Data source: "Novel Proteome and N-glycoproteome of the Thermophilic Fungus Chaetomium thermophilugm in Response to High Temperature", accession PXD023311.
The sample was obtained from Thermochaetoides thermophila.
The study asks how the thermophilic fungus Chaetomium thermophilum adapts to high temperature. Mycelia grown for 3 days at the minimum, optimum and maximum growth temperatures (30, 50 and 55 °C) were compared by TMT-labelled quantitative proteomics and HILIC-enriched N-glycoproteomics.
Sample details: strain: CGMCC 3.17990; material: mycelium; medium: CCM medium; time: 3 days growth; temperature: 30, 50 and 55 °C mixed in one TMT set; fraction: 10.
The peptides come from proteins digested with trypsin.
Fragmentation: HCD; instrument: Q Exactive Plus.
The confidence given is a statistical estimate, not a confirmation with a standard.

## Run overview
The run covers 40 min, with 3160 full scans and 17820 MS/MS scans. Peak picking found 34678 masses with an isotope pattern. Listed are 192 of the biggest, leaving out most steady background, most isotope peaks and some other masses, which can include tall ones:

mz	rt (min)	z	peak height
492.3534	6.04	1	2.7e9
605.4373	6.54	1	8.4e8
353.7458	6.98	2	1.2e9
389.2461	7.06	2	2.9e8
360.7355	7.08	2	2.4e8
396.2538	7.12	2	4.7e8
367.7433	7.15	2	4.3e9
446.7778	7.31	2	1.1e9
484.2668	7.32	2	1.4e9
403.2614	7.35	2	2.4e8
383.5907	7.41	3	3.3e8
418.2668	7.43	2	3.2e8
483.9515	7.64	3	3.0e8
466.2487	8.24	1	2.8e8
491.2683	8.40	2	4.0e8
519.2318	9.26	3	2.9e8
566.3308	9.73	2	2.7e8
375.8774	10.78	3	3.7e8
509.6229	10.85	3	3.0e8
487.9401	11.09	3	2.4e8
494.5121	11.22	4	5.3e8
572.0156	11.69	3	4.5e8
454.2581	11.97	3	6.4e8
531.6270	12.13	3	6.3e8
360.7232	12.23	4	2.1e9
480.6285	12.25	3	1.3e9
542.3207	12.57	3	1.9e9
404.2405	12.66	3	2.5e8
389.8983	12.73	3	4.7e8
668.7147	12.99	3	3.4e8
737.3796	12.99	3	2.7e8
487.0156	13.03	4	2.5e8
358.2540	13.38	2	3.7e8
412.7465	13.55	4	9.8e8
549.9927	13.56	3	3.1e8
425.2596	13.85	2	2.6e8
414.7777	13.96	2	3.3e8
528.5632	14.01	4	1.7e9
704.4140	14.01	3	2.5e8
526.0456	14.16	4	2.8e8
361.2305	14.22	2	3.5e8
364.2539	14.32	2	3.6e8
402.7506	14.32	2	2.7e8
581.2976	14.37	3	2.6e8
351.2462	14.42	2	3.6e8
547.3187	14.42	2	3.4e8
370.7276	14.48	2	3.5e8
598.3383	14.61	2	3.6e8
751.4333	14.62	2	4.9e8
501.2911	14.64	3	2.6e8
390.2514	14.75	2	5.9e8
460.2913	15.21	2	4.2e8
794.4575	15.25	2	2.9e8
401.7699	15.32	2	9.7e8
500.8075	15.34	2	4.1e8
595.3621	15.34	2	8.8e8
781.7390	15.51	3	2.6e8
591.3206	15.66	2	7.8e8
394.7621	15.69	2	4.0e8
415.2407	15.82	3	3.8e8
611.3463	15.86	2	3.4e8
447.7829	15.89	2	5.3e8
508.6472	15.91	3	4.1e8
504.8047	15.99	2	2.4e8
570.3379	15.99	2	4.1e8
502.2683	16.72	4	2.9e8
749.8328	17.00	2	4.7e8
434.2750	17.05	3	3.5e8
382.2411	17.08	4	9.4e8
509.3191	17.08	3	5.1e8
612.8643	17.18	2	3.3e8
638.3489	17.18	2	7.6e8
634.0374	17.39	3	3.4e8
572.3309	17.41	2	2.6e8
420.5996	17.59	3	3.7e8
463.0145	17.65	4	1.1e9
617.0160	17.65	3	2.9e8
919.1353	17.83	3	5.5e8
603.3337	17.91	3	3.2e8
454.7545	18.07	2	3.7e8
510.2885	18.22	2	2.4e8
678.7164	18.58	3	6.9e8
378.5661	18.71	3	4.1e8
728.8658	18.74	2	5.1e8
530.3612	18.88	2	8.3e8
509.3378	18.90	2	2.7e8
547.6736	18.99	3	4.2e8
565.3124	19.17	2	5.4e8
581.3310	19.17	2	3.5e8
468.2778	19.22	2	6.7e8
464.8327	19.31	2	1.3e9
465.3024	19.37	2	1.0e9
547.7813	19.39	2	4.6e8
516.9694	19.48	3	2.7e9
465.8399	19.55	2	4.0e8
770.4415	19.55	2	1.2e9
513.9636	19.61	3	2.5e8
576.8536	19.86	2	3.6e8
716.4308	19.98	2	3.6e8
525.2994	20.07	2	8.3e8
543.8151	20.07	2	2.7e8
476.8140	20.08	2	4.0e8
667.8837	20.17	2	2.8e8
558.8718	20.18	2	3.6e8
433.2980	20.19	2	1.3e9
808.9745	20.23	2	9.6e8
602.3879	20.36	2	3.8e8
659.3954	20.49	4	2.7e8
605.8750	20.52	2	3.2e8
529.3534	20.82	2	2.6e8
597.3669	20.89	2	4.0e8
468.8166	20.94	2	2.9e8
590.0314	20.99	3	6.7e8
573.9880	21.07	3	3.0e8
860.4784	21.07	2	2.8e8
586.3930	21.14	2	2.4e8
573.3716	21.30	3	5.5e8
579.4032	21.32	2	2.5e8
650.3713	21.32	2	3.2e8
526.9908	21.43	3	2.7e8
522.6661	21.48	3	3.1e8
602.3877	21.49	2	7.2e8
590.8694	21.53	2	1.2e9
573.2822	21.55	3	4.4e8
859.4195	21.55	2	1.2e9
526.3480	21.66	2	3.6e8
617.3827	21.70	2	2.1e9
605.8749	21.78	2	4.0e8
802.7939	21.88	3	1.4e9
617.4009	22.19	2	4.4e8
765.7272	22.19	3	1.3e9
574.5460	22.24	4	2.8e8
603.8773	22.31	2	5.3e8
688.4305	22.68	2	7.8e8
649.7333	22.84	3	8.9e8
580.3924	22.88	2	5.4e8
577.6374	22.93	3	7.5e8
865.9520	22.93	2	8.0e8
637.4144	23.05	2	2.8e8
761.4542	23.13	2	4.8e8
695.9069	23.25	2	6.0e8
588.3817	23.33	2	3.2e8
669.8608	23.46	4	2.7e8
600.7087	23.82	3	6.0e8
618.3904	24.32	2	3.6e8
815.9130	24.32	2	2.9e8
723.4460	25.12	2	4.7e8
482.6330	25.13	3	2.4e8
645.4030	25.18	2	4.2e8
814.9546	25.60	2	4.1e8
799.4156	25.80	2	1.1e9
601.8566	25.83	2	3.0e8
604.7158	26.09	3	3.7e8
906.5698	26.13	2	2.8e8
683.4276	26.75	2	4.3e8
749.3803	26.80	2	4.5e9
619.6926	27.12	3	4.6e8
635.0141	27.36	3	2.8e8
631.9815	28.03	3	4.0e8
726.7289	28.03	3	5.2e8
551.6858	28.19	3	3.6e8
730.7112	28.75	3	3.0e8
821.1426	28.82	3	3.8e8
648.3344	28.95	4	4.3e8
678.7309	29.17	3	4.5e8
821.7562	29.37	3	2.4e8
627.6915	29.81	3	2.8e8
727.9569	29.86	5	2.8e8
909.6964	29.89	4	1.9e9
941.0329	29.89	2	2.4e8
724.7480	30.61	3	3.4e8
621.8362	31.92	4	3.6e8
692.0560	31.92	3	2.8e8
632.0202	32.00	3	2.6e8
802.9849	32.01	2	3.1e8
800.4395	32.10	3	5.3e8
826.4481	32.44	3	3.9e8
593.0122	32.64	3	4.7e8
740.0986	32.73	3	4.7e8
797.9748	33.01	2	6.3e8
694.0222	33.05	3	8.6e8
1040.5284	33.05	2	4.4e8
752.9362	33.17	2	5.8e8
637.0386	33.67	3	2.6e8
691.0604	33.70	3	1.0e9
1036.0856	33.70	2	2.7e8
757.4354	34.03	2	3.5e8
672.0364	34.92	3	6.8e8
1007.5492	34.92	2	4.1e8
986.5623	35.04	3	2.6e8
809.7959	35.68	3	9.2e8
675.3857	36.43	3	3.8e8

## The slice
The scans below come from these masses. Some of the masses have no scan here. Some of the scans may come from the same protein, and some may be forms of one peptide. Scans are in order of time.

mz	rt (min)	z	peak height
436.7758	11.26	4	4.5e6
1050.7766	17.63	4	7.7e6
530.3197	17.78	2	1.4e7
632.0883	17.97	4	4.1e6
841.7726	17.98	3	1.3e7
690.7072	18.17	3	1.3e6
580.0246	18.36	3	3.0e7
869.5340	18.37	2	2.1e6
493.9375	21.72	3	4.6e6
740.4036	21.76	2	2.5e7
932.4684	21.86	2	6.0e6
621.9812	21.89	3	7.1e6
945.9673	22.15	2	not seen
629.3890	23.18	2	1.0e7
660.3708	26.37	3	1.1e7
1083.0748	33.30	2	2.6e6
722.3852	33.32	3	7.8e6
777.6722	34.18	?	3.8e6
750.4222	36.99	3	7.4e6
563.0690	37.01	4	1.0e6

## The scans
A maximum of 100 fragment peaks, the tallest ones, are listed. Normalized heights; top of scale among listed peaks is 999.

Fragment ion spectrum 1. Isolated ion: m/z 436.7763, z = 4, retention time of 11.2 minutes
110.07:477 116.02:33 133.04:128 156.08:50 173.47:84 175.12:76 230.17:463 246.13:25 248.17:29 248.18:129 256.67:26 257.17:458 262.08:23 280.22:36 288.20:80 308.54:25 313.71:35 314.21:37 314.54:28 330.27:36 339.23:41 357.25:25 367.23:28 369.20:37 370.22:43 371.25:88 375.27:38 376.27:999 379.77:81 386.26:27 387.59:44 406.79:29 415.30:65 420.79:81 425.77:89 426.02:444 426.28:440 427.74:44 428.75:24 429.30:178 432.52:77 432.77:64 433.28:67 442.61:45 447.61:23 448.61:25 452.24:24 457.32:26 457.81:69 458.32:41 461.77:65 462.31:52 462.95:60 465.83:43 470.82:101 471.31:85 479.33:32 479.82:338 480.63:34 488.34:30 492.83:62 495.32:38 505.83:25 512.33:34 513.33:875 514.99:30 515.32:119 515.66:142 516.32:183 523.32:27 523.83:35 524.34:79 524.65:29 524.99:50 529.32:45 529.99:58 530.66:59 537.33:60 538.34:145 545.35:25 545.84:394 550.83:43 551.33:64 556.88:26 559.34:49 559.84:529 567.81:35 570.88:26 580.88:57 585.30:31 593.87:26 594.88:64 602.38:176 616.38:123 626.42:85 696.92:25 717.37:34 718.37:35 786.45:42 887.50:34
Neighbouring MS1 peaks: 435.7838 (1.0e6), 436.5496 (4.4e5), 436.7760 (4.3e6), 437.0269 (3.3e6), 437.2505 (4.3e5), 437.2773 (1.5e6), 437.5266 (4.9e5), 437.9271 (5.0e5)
Peak labels: Imm-H (110.07); cleaved tag (230.17); y2++ (257.17); y3++ (313.71); b2-NH3++ (314.21); y1 (376.27); precursor-NH3++++ (432.52); precursor-NH3++++ 13C (432.77); y2-H2O (495.32); y2 (513.33); b6-H2O++ (550.83); b6++ (559.84); b7++ (616.38); y3 (626.42); b4-NH3 (887.50)
Possible identities:
1) [TMT6plex]-K[TMT6plex]GMETLLHK[TMT6plex] (60%)
Protein: RNB domain-containing protein (CTHT_0027950, G0S7F4, Chaetomium thermophilum), if the peptide is right

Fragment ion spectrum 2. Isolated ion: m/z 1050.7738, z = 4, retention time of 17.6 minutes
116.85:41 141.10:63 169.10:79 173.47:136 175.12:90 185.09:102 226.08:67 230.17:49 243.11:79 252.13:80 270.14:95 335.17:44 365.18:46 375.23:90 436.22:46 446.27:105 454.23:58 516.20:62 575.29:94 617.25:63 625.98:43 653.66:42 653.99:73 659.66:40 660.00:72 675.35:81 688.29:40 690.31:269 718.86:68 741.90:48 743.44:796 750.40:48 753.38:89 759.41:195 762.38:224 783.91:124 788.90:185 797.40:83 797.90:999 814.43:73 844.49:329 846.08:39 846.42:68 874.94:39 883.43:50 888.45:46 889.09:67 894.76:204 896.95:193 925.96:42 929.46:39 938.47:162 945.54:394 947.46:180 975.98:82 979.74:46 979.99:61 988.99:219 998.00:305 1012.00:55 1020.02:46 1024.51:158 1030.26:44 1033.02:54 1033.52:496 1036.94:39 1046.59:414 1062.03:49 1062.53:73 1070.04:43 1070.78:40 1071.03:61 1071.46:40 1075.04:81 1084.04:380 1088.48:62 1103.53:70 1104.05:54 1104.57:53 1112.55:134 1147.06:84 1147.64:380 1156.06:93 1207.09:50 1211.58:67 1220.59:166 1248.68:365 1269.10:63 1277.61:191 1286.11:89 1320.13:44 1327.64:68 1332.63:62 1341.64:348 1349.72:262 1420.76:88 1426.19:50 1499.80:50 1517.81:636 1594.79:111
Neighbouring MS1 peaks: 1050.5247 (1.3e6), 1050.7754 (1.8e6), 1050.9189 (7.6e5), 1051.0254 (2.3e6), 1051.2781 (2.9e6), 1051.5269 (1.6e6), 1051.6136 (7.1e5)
Peak labels: internal AP-CO (141.10); internal AP (169.10); y1 (175.12); internal PS (185.09); cleaved tag (230.17); internal NQ (243.11); internal APT-H2O (252.13); internal APT (270.14); y3 (375.23); y4 (446.27); b3 (575.29); b9++ (675.35); b4 (690.31); b10++ (718.86); y7 (743.44); y15-H2O++ (750.40); b11-H2O++ (753.38); y15++ (759.41); b11++ (762.38); b12-H2O++ (788.90); b12++ (797.90); y16-H2O++ (814.43); y8 (844.49); b13++ (846.42); b14++ (896.95); b15-H2O++ (938.47); y9 (945.54); b15++ (947.46); y19-NH3++ (979.99); b16-H2O++ (988.99); b16++ (998.00); b17-H2O++ (1024.51); b17++ (1033.52); y10 (1046.59); b18-H2O++ (1075.04); b18++ (1084.04); b19++ (1112.55); b20-H2O++ (1147.06); y11 (1147.64); b20++ (1156.06); b21-H2O++ (1211.58); b21++ (1220.59); y12 (1248.68); b22-NH3++ (1269.10); b22++ (1277.61); b23-H2O++ (1332.63); b23++ (1341.64); y13 (1349.72); y14 (1420.76); y15-H2O (1499.80); y15 (1517.81); b12 (1594.79)
Possible identities:
1) [TMT6plex]-TEDDGK[TMT6plex]GSTSSAPTTTATGSENQPATTTTTTPSLASLR at M+1 (98%)
Protein: RNB domain-containing protein (CTHT_0027950, G0S7F4, Chaetomium thermophilum)

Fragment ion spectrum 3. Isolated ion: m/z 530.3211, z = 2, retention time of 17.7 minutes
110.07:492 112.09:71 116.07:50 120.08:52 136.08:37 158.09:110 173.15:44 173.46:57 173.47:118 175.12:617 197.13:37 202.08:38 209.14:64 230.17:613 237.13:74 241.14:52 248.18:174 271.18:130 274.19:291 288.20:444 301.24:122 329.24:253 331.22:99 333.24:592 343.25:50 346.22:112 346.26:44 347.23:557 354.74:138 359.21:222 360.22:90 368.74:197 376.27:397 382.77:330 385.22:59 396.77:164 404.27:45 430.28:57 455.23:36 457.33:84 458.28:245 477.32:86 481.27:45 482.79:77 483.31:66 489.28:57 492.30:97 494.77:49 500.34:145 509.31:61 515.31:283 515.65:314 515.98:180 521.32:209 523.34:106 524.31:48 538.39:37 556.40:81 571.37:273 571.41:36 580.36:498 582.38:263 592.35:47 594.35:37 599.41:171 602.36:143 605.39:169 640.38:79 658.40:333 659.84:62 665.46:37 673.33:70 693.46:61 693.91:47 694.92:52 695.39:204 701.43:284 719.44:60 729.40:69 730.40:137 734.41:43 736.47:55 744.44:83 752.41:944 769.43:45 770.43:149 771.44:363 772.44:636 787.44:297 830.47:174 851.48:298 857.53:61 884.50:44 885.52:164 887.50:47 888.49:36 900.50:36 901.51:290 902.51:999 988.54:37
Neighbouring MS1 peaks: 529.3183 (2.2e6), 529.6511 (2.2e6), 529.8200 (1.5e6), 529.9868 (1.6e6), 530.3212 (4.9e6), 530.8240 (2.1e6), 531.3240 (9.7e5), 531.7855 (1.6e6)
Peak labels: Imm-R-NH3 (112.09); y1-NH3 (158.09); y1 (175.12); cleaved tag (230.17); y2-NH3 (271.18); y2 (288.20); a1 (331.22); b1 (359.21); y3-NH3 (385.22); a2 (430.28); b2 (458.28); y4 (489.28); precursor-H2O++ (521.32); b3 (571.37); y5 (602.36); b4-H2O (640.38); b4 (658.40); y6 (701.43); a5 (744.44); b5 (772.44); a6 (857.53); b6 (885.52)
Possible identities:
1) [TMT6plex]-EVLSNLR (99%)
Protein: Exportin-1 C-terminal domain-containing protein (CTHT_0002400, G0RZB7, Chaetomium thermophilum)

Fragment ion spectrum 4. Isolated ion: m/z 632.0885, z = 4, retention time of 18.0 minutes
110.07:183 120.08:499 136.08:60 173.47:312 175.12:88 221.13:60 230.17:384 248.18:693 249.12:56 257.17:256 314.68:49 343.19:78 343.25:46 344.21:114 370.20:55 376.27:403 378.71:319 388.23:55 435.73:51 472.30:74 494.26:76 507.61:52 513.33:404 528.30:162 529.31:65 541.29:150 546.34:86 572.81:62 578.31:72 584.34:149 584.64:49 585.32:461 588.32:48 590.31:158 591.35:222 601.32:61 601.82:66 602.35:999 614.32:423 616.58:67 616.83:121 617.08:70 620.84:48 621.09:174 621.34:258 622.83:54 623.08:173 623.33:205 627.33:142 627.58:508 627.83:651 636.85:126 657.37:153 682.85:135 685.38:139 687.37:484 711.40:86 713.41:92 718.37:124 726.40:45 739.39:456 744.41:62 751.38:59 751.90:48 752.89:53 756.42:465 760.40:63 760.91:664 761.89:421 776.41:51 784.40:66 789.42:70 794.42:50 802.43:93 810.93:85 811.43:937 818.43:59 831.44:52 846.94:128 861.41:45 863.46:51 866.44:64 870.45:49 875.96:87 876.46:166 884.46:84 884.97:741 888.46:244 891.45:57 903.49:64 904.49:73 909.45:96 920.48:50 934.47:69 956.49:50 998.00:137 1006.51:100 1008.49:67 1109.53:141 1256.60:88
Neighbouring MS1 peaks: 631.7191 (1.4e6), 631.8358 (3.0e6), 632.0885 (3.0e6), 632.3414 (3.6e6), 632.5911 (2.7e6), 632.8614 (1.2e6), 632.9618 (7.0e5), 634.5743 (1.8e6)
Peak labels: Imm-Y (136.08); y1 (175.12); cleaved tag (230.17); b1 (343.25); y4 (388.23); b2 (472.30); y9++ (601.32); y9++ 13C (601.82); y6 (614.32); b4 (657.37); y10++ (682.85); y11++ (718.37); b5-H2O (726.40); b5 (744.41); y12-H2O++ (752.89); y12++ (761.89); y13++ (818.43); b6 (831.44); y14++ (846.94); b7-H2O (870.45); b7 (888.46); y17++ (998.00)
Possible identities:
1) [TMT6plex]-IEGQSSGLSAYK[TMT6plex]DDPEAAAR at M+2 (90%)
Protein: guanosine-diphosphatase (CTHT_0066010, G0SGE3, Chaetomium thermophilum)

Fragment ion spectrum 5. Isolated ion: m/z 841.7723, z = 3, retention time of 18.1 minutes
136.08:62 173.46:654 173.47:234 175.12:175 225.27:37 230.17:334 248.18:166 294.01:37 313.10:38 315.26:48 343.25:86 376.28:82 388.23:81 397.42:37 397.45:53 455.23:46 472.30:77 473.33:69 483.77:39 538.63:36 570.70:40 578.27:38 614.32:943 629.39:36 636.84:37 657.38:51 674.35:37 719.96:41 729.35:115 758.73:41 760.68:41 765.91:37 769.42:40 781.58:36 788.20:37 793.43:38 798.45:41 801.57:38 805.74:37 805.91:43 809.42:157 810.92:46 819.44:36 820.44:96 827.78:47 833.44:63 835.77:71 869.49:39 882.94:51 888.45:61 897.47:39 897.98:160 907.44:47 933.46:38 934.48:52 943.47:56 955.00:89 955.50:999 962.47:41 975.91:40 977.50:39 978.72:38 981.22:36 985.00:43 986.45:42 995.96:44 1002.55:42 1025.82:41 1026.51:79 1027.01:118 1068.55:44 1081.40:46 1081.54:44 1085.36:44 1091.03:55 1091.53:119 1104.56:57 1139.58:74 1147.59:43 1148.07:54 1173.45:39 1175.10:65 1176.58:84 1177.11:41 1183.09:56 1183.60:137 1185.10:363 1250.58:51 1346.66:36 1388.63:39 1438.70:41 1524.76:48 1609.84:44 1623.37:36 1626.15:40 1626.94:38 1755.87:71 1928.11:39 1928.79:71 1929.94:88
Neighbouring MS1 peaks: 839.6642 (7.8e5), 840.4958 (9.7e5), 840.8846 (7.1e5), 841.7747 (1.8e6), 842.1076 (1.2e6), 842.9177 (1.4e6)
Peak labels: Imm-Y (136.08); y1 (175.12); cleaved tag (230.17); a1 (315.26); b1 (343.25); y4 (388.23); b2 (472.30); y6 (614.32); b4 (657.38); y7 (729.35); y13-H2O++ (809.42); precursor-H2O+++ (835.77); b13++ (897.98); b14++ (955.50); y18++ (1026.51); y18++ 13C (1027.01); b16++ (1068.55); y19++ (1091.03); y19++ 13C (1091.53); b18++ (1139.58); b19++ (1175.10)
Possible identities:
1) [TMT6plex]-IEGQSSGLSAYK[TMT6plex]DDPEAAAR (90%)
Protein: guanosine-diphosphatase (CTHT_0066010, G0SGE3, Chaetomium thermophilum)

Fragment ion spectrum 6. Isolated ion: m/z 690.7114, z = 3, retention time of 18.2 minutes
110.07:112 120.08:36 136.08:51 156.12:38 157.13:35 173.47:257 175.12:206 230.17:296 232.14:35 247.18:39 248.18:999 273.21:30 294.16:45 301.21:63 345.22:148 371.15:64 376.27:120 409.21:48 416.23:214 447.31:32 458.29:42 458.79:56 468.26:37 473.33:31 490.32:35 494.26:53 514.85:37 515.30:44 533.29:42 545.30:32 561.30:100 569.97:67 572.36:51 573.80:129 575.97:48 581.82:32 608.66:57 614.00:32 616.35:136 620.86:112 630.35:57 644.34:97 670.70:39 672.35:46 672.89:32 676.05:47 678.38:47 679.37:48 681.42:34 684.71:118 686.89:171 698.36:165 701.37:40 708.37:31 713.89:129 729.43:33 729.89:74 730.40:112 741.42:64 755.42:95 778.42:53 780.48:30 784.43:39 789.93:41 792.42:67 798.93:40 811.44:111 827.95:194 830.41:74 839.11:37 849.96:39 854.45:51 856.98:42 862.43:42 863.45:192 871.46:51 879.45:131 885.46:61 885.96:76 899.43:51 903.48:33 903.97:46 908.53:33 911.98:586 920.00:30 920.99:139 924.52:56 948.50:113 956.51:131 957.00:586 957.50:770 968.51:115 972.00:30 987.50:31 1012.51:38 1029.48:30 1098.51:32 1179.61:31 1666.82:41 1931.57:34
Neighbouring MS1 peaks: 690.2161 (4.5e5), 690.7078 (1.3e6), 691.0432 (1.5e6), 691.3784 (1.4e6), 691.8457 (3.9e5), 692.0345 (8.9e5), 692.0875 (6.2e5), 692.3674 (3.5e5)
Peak labels: -
Possible identities: unidentified

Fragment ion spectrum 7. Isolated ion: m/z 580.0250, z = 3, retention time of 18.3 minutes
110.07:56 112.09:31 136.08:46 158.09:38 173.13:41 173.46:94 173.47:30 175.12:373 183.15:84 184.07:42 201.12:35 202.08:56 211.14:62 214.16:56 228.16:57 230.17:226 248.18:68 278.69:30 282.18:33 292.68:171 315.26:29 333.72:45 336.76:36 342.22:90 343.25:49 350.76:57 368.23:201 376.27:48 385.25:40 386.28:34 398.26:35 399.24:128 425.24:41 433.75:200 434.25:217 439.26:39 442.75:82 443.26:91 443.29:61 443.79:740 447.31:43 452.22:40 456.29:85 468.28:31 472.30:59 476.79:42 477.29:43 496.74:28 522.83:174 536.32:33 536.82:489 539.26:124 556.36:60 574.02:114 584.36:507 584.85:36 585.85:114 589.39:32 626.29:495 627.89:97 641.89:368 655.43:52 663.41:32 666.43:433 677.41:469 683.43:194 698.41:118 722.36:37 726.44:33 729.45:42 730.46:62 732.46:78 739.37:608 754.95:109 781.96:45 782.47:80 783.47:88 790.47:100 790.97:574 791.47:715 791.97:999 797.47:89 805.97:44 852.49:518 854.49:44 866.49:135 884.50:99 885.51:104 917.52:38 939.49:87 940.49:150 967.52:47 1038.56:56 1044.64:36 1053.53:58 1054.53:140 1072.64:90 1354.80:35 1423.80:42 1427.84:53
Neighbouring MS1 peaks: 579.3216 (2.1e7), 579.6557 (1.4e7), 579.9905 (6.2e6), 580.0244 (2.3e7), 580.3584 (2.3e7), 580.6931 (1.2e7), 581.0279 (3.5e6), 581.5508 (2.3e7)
Peak labels: Imm-R-NH3 (112.09); y1-NH3 (158.09); y1 (175.12); cleaved tag (230.17); internal PIA (282.18); a1 (315.26); y6++ (333.72); b1 (343.25); b2++ (350.76); y3-NH3 (368.23); y3 (385.25); b3++ (386.28); y4-NH3 (439.26); b4++ (443.79); y4 (456.29); b5++ (472.30); b6++ (536.82); precursor-H2O+++ (574.02); b8++ (641.89); y6 (666.43); b9++ (677.41); y11++ (698.41); b11++ (782.47); y8 (852.49); y9 (967.52); y10 (1038.56); a6 (1044.64); b6 (1072.64)
Possible identities:
1) [TMT6plex]-LK[TMT6plex]ADGEPIAPLR (99%)
Protein: RNB domain-containing protein (CTHT_0027950, G0S7F4, Chaetomium thermophilum)

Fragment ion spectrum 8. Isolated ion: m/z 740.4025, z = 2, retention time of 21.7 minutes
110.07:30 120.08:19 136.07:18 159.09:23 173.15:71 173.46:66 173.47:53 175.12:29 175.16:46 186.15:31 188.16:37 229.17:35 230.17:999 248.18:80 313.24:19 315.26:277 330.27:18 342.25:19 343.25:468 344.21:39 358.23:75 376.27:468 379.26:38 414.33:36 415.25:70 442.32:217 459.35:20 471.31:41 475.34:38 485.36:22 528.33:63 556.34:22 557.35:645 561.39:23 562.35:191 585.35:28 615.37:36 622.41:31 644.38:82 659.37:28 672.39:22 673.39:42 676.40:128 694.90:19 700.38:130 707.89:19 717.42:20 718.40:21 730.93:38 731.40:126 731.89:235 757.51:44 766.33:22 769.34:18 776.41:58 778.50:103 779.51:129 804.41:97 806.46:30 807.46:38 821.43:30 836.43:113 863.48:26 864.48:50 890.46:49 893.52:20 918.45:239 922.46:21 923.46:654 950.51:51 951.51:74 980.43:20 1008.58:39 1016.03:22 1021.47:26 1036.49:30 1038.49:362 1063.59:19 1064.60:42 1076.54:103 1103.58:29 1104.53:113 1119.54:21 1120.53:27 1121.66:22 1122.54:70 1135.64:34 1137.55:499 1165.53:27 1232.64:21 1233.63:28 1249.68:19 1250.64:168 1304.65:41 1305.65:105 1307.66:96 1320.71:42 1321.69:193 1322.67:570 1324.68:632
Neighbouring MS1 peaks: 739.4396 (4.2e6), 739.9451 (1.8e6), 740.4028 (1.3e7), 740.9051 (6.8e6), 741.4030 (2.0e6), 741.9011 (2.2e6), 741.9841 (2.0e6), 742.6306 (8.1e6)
Peak labels: Imm-W (159.09); cleaved tag (230.17); a1 (315.26); b1 (343.25); y1 (376.27); a2 (414.33); b2 (442.32); b3 (557.35); y2 (562.35); b4 (644.38); y3-NH3 (659.37); y3 (676.40); precursor-H2O++ (731.40); precursor-NH3++ (731.89); a5 (776.41); b5 (804.41); y4 (836.43); a6 (890.46); b6 (918.45); y5 (923.46); y6 (1038.49); a7 (1076.54); b7 (1104.53); y7-H2O (1119.54); y7-NH3 (1120.53); y7 (1137.55)
Possible identities:
1) [TMT6plex]-IVDSC[Carbamidomethyl]NWK[TMT6plex] (99%)
Protein: RNB domain-containing protein (CTHT_0027950, G0S7F4, Chaetomium thermophilum)
Likely interfering peptide: [TMT6plex]-NALSGPFGEK[TMT6plex]/2 at m/z 739.42, with b2 (415.25); b3 (528.33); b4 (615.37); b5 (672.39); y5 (806.46); y6 (863.48); y7 (950.51)

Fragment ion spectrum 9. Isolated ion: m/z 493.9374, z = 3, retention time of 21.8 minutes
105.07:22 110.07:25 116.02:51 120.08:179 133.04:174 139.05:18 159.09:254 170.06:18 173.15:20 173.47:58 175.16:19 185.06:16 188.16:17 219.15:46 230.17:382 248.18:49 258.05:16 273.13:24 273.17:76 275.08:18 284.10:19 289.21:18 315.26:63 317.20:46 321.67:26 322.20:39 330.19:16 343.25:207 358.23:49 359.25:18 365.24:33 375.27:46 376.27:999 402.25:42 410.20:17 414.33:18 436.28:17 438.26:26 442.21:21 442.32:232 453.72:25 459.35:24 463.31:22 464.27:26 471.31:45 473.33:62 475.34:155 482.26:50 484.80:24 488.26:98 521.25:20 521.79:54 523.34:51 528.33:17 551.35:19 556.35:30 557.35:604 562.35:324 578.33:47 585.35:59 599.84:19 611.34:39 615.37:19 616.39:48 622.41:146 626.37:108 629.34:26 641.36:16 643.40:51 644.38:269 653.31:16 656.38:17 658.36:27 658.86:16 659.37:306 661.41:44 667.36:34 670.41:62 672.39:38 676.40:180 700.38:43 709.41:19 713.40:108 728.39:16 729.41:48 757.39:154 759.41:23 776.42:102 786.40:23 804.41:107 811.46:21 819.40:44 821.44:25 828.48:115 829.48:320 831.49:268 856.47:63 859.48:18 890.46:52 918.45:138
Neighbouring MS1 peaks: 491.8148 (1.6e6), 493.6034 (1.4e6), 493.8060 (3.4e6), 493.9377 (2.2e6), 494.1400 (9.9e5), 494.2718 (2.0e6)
Same neutral mass as scan 8, in a different charge state and at about the same time. Shared peaks include scan 8's b2, b3, b4, b5, b6, y1, y2 and y3.
Peak labels: Imm-C(cam) (133.04); Imm-W (159.09); cleaved tag (230.17); y2-NH3++ (273.17); internal C[Carbamidomethyl]N (275.08); a1 (315.26); y3-NH3++ (330.19); b1 (343.25); y1-NH3 (359.25); y1 (376.27); y4-NH3++ (410.20); a2 (414.33); b2 (442.32); y5-NH3++ (453.72); precursor-NH3+++ (488.26); b3 (557.35); y2 (562.35); a4 (616.39); b4-H2O (626.37); b4 (644.38); y3-NH3 (659.37); y3 (676.40); a5 (776.42); b5-H2O (786.40); b5 (804.41); y4-NH3 (819.40); a6 (890.46); b6 (918.45)
Possible identities:
1) [TMT6plex]-IVDSC[Carbamidomethyl]NWK[TMT6plex] (99%)
Protein: RNB domain-containing protein (CTHT_0027950, G0S7F4, Chaetomium thermophilum)

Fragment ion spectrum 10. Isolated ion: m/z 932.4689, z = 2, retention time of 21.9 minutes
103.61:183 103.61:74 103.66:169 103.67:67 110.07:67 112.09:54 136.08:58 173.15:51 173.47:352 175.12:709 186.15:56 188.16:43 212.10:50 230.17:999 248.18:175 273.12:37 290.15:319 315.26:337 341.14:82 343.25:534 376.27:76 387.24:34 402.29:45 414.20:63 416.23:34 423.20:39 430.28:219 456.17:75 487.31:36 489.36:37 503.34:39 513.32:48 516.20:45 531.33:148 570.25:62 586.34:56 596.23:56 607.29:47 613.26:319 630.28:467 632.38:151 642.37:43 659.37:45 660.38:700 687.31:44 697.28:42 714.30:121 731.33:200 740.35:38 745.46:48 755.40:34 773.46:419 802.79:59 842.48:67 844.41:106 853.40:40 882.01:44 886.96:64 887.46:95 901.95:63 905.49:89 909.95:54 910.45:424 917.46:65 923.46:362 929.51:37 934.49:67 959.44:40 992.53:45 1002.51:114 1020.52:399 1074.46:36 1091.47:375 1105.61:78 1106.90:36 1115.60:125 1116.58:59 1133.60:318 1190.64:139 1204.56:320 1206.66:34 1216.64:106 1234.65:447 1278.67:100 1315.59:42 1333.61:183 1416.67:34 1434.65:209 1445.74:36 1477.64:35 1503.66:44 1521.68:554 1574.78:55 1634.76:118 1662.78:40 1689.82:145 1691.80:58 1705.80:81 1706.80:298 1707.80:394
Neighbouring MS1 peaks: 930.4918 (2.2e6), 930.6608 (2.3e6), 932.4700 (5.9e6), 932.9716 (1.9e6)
Peak labels: Imm-R-NH3 (112.09); y1 (175.12); internal PN (212.10); cleaved tag (230.17); y2-NH3 (273.12); y2 (290.15); a1 (315.26); internal PNE (341.14); b1 (343.25); a2 (402.29); y7-NH3++ (414.20); b2 (430.28); internal PNED (456.17); a3 (503.34); b3-H2O (513.32); y4-NH3 (516.20); b3 (531.33); y5-NH3 (613.26); y5 (630.28); a4 (632.38); b4-H2O (642.37); b4 (660.38); y6-NH3 (714.30); y6 (731.33); a5 (745.46); b5 (773.46); y7 (844.41); precursor-H2O++ (923.46); b7-H2O (1002.51); b7 (1020.52); y9-NH3 (1074.46); y9 (1091.47); a8 (1105.61); b8-H2O (1115.60); b8 (1133.60); y10 (1204.56); a9 (1206.66); b9-H2O (1216.64); b9 (1234.65); y11-H2O (1315.59); y11 (1333.61); y12 (1434.65); b11 (1445.74); y13-H2O (1503.66); y13 (1521.68); b12 (1574.78); b13 (1689.82)
Possible identities:
1) [TMT6plex]-LSTEIC[Carbamidomethyl]SITPNEDR (99%)
Protein: RNB domain-containing protein (CTHT_0027950, G0S7F4, Chaetomium thermophilum)

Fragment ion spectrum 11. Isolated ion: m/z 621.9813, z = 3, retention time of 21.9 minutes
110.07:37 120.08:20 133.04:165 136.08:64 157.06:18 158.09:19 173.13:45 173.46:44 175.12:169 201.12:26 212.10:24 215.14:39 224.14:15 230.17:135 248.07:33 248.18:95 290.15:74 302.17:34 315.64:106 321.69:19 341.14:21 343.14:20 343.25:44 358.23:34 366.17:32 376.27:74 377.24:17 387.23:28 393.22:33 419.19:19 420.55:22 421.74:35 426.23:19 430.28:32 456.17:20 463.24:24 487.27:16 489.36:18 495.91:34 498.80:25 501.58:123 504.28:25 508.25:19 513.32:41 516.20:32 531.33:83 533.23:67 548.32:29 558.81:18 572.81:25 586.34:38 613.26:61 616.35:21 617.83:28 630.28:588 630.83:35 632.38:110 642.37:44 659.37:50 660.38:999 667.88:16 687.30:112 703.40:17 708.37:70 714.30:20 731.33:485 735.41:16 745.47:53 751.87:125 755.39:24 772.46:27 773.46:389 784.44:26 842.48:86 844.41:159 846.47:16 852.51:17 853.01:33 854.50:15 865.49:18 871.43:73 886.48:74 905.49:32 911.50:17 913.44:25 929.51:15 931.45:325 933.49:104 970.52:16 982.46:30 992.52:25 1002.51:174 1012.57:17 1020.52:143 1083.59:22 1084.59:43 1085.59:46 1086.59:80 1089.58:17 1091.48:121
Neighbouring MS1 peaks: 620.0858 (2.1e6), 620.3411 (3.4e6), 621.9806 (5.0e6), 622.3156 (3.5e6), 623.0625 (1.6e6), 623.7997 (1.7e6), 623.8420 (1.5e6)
Same neutral mass as scan 10, at another charge and at about the same time. Recurring here: scan 10's b5, b7, y1, y2, y5, y6, y7 and y9.
Peak labels: Imm-C(cam) (133.04); y1-NH3 (158.09); internal SI-CO (173.13); y1 (175.12); internal SI (201.12); internal PN (212.10); internal IT (215.14); cleaved tag (230.17); internal C[Carbamidomethyl]S (248.07); y2 (290.15); internal SIT (302.17); y5++ (315.64); internal PNE (341.14); b1 (343.25); y6++ (366.17); y3 (419.19); b2 (430.28); internal PNED (456.17); b3-H2O (513.32); y4-NH3 (516.20); b3 (531.33); y4 (533.23); y5-NH3 (613.26); y5 (630.28); a4 (632.38); b4-H2O (642.37); b4 (660.38); y6-NH3 (714.30); y6 (731.33); a5 (745.47); b5 (773.46); y7 (844.41); a6 (905.49); y8-H2O (913.44); y8 (931.45); b6 (933.49); a7 (992.52); b7-H2O (1002.51); b7 (1020.52); y9 (1091.48)
Possible identities:
1) [TMT6plex]-LSTEIC[Carbamidomethyl]SITPNEDR (99%)
Protein: RNB domain-containing protein (CTHT_0027950, G0S7F4, Chaetomium thermophilum)

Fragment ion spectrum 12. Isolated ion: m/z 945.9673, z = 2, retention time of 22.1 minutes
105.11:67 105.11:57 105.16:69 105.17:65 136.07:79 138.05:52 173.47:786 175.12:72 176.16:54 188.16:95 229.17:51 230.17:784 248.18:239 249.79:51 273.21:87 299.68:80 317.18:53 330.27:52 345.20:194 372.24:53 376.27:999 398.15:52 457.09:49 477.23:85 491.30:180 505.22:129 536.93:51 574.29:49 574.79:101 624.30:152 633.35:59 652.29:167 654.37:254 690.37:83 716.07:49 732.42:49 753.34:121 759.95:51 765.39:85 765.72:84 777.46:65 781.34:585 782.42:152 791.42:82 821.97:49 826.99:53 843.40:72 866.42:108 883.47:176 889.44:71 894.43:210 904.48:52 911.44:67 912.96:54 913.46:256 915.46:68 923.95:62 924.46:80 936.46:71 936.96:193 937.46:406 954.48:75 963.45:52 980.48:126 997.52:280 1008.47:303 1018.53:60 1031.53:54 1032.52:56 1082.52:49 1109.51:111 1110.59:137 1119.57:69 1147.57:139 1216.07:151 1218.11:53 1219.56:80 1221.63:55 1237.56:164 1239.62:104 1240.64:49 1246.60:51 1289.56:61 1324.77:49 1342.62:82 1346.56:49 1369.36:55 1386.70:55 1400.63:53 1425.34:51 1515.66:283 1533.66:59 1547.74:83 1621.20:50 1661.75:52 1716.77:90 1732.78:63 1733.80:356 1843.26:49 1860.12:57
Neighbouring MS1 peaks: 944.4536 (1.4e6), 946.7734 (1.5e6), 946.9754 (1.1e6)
Peak labels: Imm-Y (136.07); cleaved tag (230.17); b1 (345.20); y1 (376.27); a2 (477.23); y2 (491.30); b2 (505.22); a3 (624.30); b3 (652.29); y3 (654.37); a4 (753.34); y4-NH3 (765.39); b4 (781.34); y4 (782.42); a5 (866.42); y5 (883.47); b5 (894.43); precursor-H2O++ (936.96); precursor-NH3++ (937.46); y6-NH3 (980.48); y6 (997.52); b6 (1008.47); b7 (1109.51); y7 (1110.59); b8-H2O (1219.56); y8-H2O (1221.63); b8 (1237.56); y8 (1239.62); y9 (1386.70); b9 (1400.63); b10 (1515.66)
Possible identities:
1) [TMT6plex]-DC[Carbamidomethyl]FELNTQYDK[TMT6plex] (99%)
Protein: Exportin-1 C-terminal domain-containing protein (CTHT_0002400, G0RZB7, Chaetomium thermophilum)

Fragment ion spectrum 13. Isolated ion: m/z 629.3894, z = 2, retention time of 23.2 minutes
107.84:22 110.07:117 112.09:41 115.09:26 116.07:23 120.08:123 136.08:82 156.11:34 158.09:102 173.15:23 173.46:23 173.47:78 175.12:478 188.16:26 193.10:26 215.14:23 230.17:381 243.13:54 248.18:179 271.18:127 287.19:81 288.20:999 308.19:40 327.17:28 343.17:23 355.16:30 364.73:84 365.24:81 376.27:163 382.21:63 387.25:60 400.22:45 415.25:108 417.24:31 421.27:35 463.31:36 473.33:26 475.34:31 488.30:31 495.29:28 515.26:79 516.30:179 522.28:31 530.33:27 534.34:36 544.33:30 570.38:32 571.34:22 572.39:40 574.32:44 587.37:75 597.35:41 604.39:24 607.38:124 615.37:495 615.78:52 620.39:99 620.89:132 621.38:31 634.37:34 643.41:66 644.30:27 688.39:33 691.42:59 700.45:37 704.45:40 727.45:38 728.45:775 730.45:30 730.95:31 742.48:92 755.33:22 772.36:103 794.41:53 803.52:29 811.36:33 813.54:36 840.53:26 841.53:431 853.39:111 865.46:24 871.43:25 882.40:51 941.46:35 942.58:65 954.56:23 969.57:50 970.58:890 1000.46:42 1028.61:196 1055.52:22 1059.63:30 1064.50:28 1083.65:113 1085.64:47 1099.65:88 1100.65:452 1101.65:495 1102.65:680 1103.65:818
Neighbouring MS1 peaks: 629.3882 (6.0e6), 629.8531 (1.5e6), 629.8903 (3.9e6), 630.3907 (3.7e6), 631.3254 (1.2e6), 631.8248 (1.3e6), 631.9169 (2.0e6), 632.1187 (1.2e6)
Peak labels: Imm-R-NH3 (112.09); y1-NH3 (158.09); y1 (175.12); internal IE-CO (215.14); cleaved tag (230.17); internal IE (243.13); y2-NH3 (271.18); b1 (287.19); y2 (288.20); a2 (387.25); y3-NH3 (400.22); b2 (415.25); y3 (417.24); a3 (488.30); b3 (516.30); y4 (530.33); a4 (587.37); b4-H2O (597.35); b4 (615.37); precursor-H2O++ (620.39); precursor-H2O++ 13C (620.89); y5 (643.41); a5 (700.45); b5 (728.45); y6 (742.48); a6 (813.54); b6 (841.53); a7 (942.58); y8-NH3 (954.56); b7 (970.58); b8 (1083.65)
Possible identities:
1) [TMT6plex]-GQTVLIELR (99%)
Protein: Phosphoglycerate mutase-like protein (CTHT_0045550, G0S9E4, Chaetomium thermophilum)

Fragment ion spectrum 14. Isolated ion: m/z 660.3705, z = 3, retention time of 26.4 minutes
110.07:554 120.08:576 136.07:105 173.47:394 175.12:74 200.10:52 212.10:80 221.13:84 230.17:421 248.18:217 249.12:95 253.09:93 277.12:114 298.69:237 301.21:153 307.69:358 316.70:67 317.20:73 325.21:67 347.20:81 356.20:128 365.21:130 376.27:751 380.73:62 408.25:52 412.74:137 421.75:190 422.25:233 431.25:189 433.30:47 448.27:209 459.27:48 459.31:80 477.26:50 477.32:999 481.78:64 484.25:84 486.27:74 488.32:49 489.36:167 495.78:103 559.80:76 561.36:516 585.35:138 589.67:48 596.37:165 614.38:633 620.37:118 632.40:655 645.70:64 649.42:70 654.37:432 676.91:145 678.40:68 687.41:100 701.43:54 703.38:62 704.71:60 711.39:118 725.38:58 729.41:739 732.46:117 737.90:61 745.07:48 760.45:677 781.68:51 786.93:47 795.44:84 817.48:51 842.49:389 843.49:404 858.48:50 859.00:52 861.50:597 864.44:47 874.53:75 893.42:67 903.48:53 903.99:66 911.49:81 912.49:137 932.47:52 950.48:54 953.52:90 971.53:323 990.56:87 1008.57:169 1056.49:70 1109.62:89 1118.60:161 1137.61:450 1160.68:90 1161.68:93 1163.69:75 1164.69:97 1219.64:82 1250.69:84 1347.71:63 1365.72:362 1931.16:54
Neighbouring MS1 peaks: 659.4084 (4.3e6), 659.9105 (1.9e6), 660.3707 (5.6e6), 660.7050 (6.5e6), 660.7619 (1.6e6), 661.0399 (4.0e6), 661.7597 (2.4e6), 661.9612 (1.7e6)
Peak labels: Imm-H (110.07); Imm-F (120.08); internal AQ (200.10); internal TF-CO (221.13); cleaved tag (230.17); internal TF (249.12); internal DH (253.09); internal FE (277.12); y3-H2O++ (298.69); b1 (301.21); y3++ (307.69); y4-H2O++ (356.20); y4++ (365.21); y1 (376.27); y5++ (421.75); b2 (448.27); y2-H2O (459.31); y6-H2O++ (477.26); y2 (477.32); y6++ (486.27); y7++ (559.80); b3 (561.36); y3-H2O (596.37); y3 (614.38); b4 (632.40); precursor-H2O+++ (654.37); y4-H2O (711.39); y4 (729.41); a5 (732.46); b5 (760.45); y5 (842.49); b6-H2O (843.49); b6 (861.50); y6-H2O (953.52); y6 (971.53); b7-H2O (990.56); b7 (1008.57); a8 (1109.62); y7 (1118.60); b8 (1137.61); y8 (1219.64); b9 (1250.69); y9 (1347.71); b10 (1365.72)
Possible identities:
1) [TMT6plex]-AFLAQTFEIDHTK[TMT6plex] (99%)
Protein: mitogen-activated protein kinase (CTHT_0022860, G0S4H6, Chaetomium thermophilum)

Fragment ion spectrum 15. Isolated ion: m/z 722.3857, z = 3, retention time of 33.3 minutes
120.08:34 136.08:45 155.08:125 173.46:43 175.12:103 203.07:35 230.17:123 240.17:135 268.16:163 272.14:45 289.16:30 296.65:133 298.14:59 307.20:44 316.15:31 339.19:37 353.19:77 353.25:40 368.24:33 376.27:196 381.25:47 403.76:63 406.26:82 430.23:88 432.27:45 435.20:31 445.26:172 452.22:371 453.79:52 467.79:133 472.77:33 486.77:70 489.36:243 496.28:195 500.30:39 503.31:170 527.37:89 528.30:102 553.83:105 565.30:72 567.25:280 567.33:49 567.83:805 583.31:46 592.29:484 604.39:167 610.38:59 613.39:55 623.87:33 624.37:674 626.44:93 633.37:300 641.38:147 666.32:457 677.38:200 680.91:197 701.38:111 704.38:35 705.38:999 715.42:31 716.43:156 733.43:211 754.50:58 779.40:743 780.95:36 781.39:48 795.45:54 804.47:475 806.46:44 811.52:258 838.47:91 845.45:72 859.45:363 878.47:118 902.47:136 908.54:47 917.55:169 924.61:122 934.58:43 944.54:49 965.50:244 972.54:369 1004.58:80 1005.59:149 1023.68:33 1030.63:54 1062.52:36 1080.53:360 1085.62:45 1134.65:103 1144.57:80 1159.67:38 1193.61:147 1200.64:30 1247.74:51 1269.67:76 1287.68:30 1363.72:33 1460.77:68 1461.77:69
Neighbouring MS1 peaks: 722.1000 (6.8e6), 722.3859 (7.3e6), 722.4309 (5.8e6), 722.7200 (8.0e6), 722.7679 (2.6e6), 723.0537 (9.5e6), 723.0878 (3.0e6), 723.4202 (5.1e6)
Peak labels: Imm-Y (136.08); y1 (175.12); cleaved tag (230.17); internal IPG (268.16); y2-NH3 (272.14); y2 (289.16); internal LDS-H2O (298.14); internal LDS (316.15); internal IPGL (381.25); y3-NH3 (435.20); b2 (445.26); y3 (452.22); internal PGLLD (496.28); b3-CH4SO (528.30); y4 (567.25); internal PGLLDS (583.31); b3 (592.29); b4-CH4SO (641.38); y5 (666.32); a4 (677.38); b4 (705.38); y6 (779.40); b6-CH4SO (795.45); b6 (859.45); y7 (878.47); b7-CH4SO (908.54); a7 (944.54); y8 (965.50); b7 (972.54); y9-H2O (1062.52); y9 (1080.53); b8 (1085.62); y10 (1193.61); b9 (1200.64); b10-H2O (1269.67); b10 (1287.68); y12 (1363.72); y13 (1460.77); y13 13C (1461.77)
Possible identities:
1) [TMT6plex]-SQM[Oxidation]IPGLLDSVLVDYNR (99%)
Protein: Exportin-1 C-terminal domain-containing protein (CTHT_0002400, G0RZB7, Chaetomium thermophilum)

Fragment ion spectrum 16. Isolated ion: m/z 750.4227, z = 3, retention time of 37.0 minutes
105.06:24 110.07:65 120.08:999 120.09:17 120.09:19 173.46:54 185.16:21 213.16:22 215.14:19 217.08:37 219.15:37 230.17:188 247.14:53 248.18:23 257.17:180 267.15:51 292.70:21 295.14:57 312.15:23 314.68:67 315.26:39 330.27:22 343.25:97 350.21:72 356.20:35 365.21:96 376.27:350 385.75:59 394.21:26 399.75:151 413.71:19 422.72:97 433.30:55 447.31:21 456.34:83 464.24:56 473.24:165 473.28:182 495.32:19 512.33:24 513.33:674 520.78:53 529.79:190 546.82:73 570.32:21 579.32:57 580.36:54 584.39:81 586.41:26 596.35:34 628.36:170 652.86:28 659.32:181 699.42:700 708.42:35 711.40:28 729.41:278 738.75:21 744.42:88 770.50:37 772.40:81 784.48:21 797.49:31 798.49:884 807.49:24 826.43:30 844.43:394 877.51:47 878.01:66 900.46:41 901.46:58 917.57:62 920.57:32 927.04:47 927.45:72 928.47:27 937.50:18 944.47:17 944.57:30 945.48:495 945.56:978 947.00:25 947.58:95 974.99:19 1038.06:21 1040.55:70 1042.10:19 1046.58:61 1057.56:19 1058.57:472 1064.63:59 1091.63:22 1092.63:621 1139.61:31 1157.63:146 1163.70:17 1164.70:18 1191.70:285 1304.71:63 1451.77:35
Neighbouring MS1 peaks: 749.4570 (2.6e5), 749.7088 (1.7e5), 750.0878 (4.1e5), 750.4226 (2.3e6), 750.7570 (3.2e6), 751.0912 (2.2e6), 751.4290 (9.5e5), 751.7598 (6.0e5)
Peak labels: Imm-H (110.07); Imm-F (120.08); internal VL-CO (185.16); internal VL (213.16); internal LT (215.14); internal TD (217.08); internal VF-CO (219.15); cleaved tag (230.17); internal VF (247.14); y2++ (257.17); internal FF-CO (267.15); internal FF (295.14); y3++ (314.68); a1 (315.26); b1 (343.25); y4-H2O++ (356.20); y4++ (365.21); y1 (376.27); internal VFF (394.21); y5-H2O++ (413.71); y5++ (422.72); b2 (456.34); y6-H2O++ (464.24); y6++ (473.24); y2-H2O (495.32); y2 (513.33); y7-H2O++ (520.78); y7++ (529.79); y8-H2O++ (570.32); y8++ (579.32); b3 (584.39); y3 (628.36); y9++ (652.86); b4 (699.42); y4-H2O (711.40); y4 (729.41); precursor-H2O+++ (744.42); a5 (770.50); b5 (798.49); y5-H2O (826.43); y5 (844.43); a6 (917.57); b14++ (937.50); y6 (945.48); b6 (945.56); y7-H2O (1040.55); y7 (1058.57); a7 (1064.63); b7 (1092.63); y8-H2O (1139.61); y8 (1157.63); a8 (1163.70); a8 13C (1164.70); b8 (1191.70); y10 (1451.77)
Possible identities:
1) [TMT6plex]-ILQDVFFVLTDTDHK[TMT6plex] (99%)
Protein: Exportin-1 C-terminal domain-containing protein (CTHT_0002400, G0RZB7, Chaetomium thermophilum)

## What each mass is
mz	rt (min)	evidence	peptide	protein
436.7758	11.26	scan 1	[TMT6plex]-K[TMT6plex]GMETLLHK[TMT6plex] (uncertain)	RNB domain-containing protein (G0S7F4), if the peptide is right
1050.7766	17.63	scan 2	[TMT6plex]-TEDDGK[TMT6plex]GSTSSAPTTTATGSENQPATTTTTTPSLASLR at M+1	RNB domain-containing protein (G0S7F4)
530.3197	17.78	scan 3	[TMT6plex]-EVLSNLR	Exportin-1 C-terminal domain-containing protein (G0RZB7)
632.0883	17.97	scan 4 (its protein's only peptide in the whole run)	[TMT6plex]-IEGQSSGLSAYK[TMT6plex]DDPEAAAR at M+2	guanosine-diphosphatase (G0SGE3) (rests on one peptide)
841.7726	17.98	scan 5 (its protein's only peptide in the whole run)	[TMT6plex]-IEGQSSGLSAYK[TMT6plex]DDPEAAAR	guanosine-diphosphatase (G0SGE3) (rests on one peptide)
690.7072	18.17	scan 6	no label	-
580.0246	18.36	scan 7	[TMT6plex]-LK[TMT6plex]ADGEPIAPLR	RNB domain-containing protein (G0S7F4)
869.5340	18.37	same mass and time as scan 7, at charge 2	[TMT6plex]-LK[TMT6plex]ADGEPIAPLR	RNB domain-containing protein (G0S7F4)
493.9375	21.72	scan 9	[TMT6plex]-IVDSC[Carbamidomethyl]NWK[TMT6plex]	RNB domain-containing protein (G0S7F4)
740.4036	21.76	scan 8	[TMT6plex]-IVDSC[Carbamidomethyl]NWK[TMT6plex]	RNB domain-containing protein (G0S7F4)
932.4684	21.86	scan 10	[TMT6plex]-LSTEIC[Carbamidomethyl]SITPNEDR	RNB domain-containing protein (G0S7F4)
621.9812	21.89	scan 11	[TMT6plex]-LSTEIC[Carbamidomethyl]SITPNEDR	RNB domain-containing protein (G0S7F4)
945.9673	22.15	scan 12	[TMT6plex]-DC[Carbamidomethyl]FELNTQYDK[TMT6plex]	Exportin-1 C-terminal domain-containing protein (G0RZB7)
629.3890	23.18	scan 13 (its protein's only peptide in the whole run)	[TMT6plex]-GQTVLIELR	Phosphoglycerate mutase-like protein (G0S9E4) (rests on one peptide)
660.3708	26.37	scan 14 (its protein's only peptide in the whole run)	[TMT6plex]-AFLAQTFEIDHTK[TMT6plex]	mitogen-activated protein kinase (G0S4H6) (rests on one peptide)
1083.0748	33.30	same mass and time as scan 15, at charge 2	[TMT6plex]-SQM[Oxidation]IPGLLDSVLVDYNR	Exportin-1 C-terminal domain-containing protein (G0RZB7)
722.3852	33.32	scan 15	[TMT6plex]-SQM[Oxidation]IPGLLDSVLVDYNR	Exportin-1 C-terminal domain-containing protein (G0RZB7)
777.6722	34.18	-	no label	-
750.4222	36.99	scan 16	[TMT6plex]-ILQDVFFVLTDTDHK[TMT6plex]	Exportin-1 C-terminal domain-containing protein (G0RZB7)
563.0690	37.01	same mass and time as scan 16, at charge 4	[TMT6plex]-ILQDVFFVLTDTDHK[TMT6plex]	Exportin-1 C-terminal domain-containing protein (G0RZB7)

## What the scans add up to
- Scans 2, 7, 8, 9, 10 and 11: 4 peptides of RNB domain-containing protein (CTHT_0027950, G0S7F4, Chaetomium thermophilum). These scans cover residues 213-250, 806-819, 893-904 and 1078-1085 of its 1348 residues. Scan 1 may belong here too.
- Scans 3, 12, 15 and 16: 4 peptides of Exportin-1 C-terminal domain-containing protein (CTHT_0002400, G0RZB7, Chaetomium thermophilum). These scans cover residues 374-380, 737-753, 887-901 and 974-984 of its 1043 residues.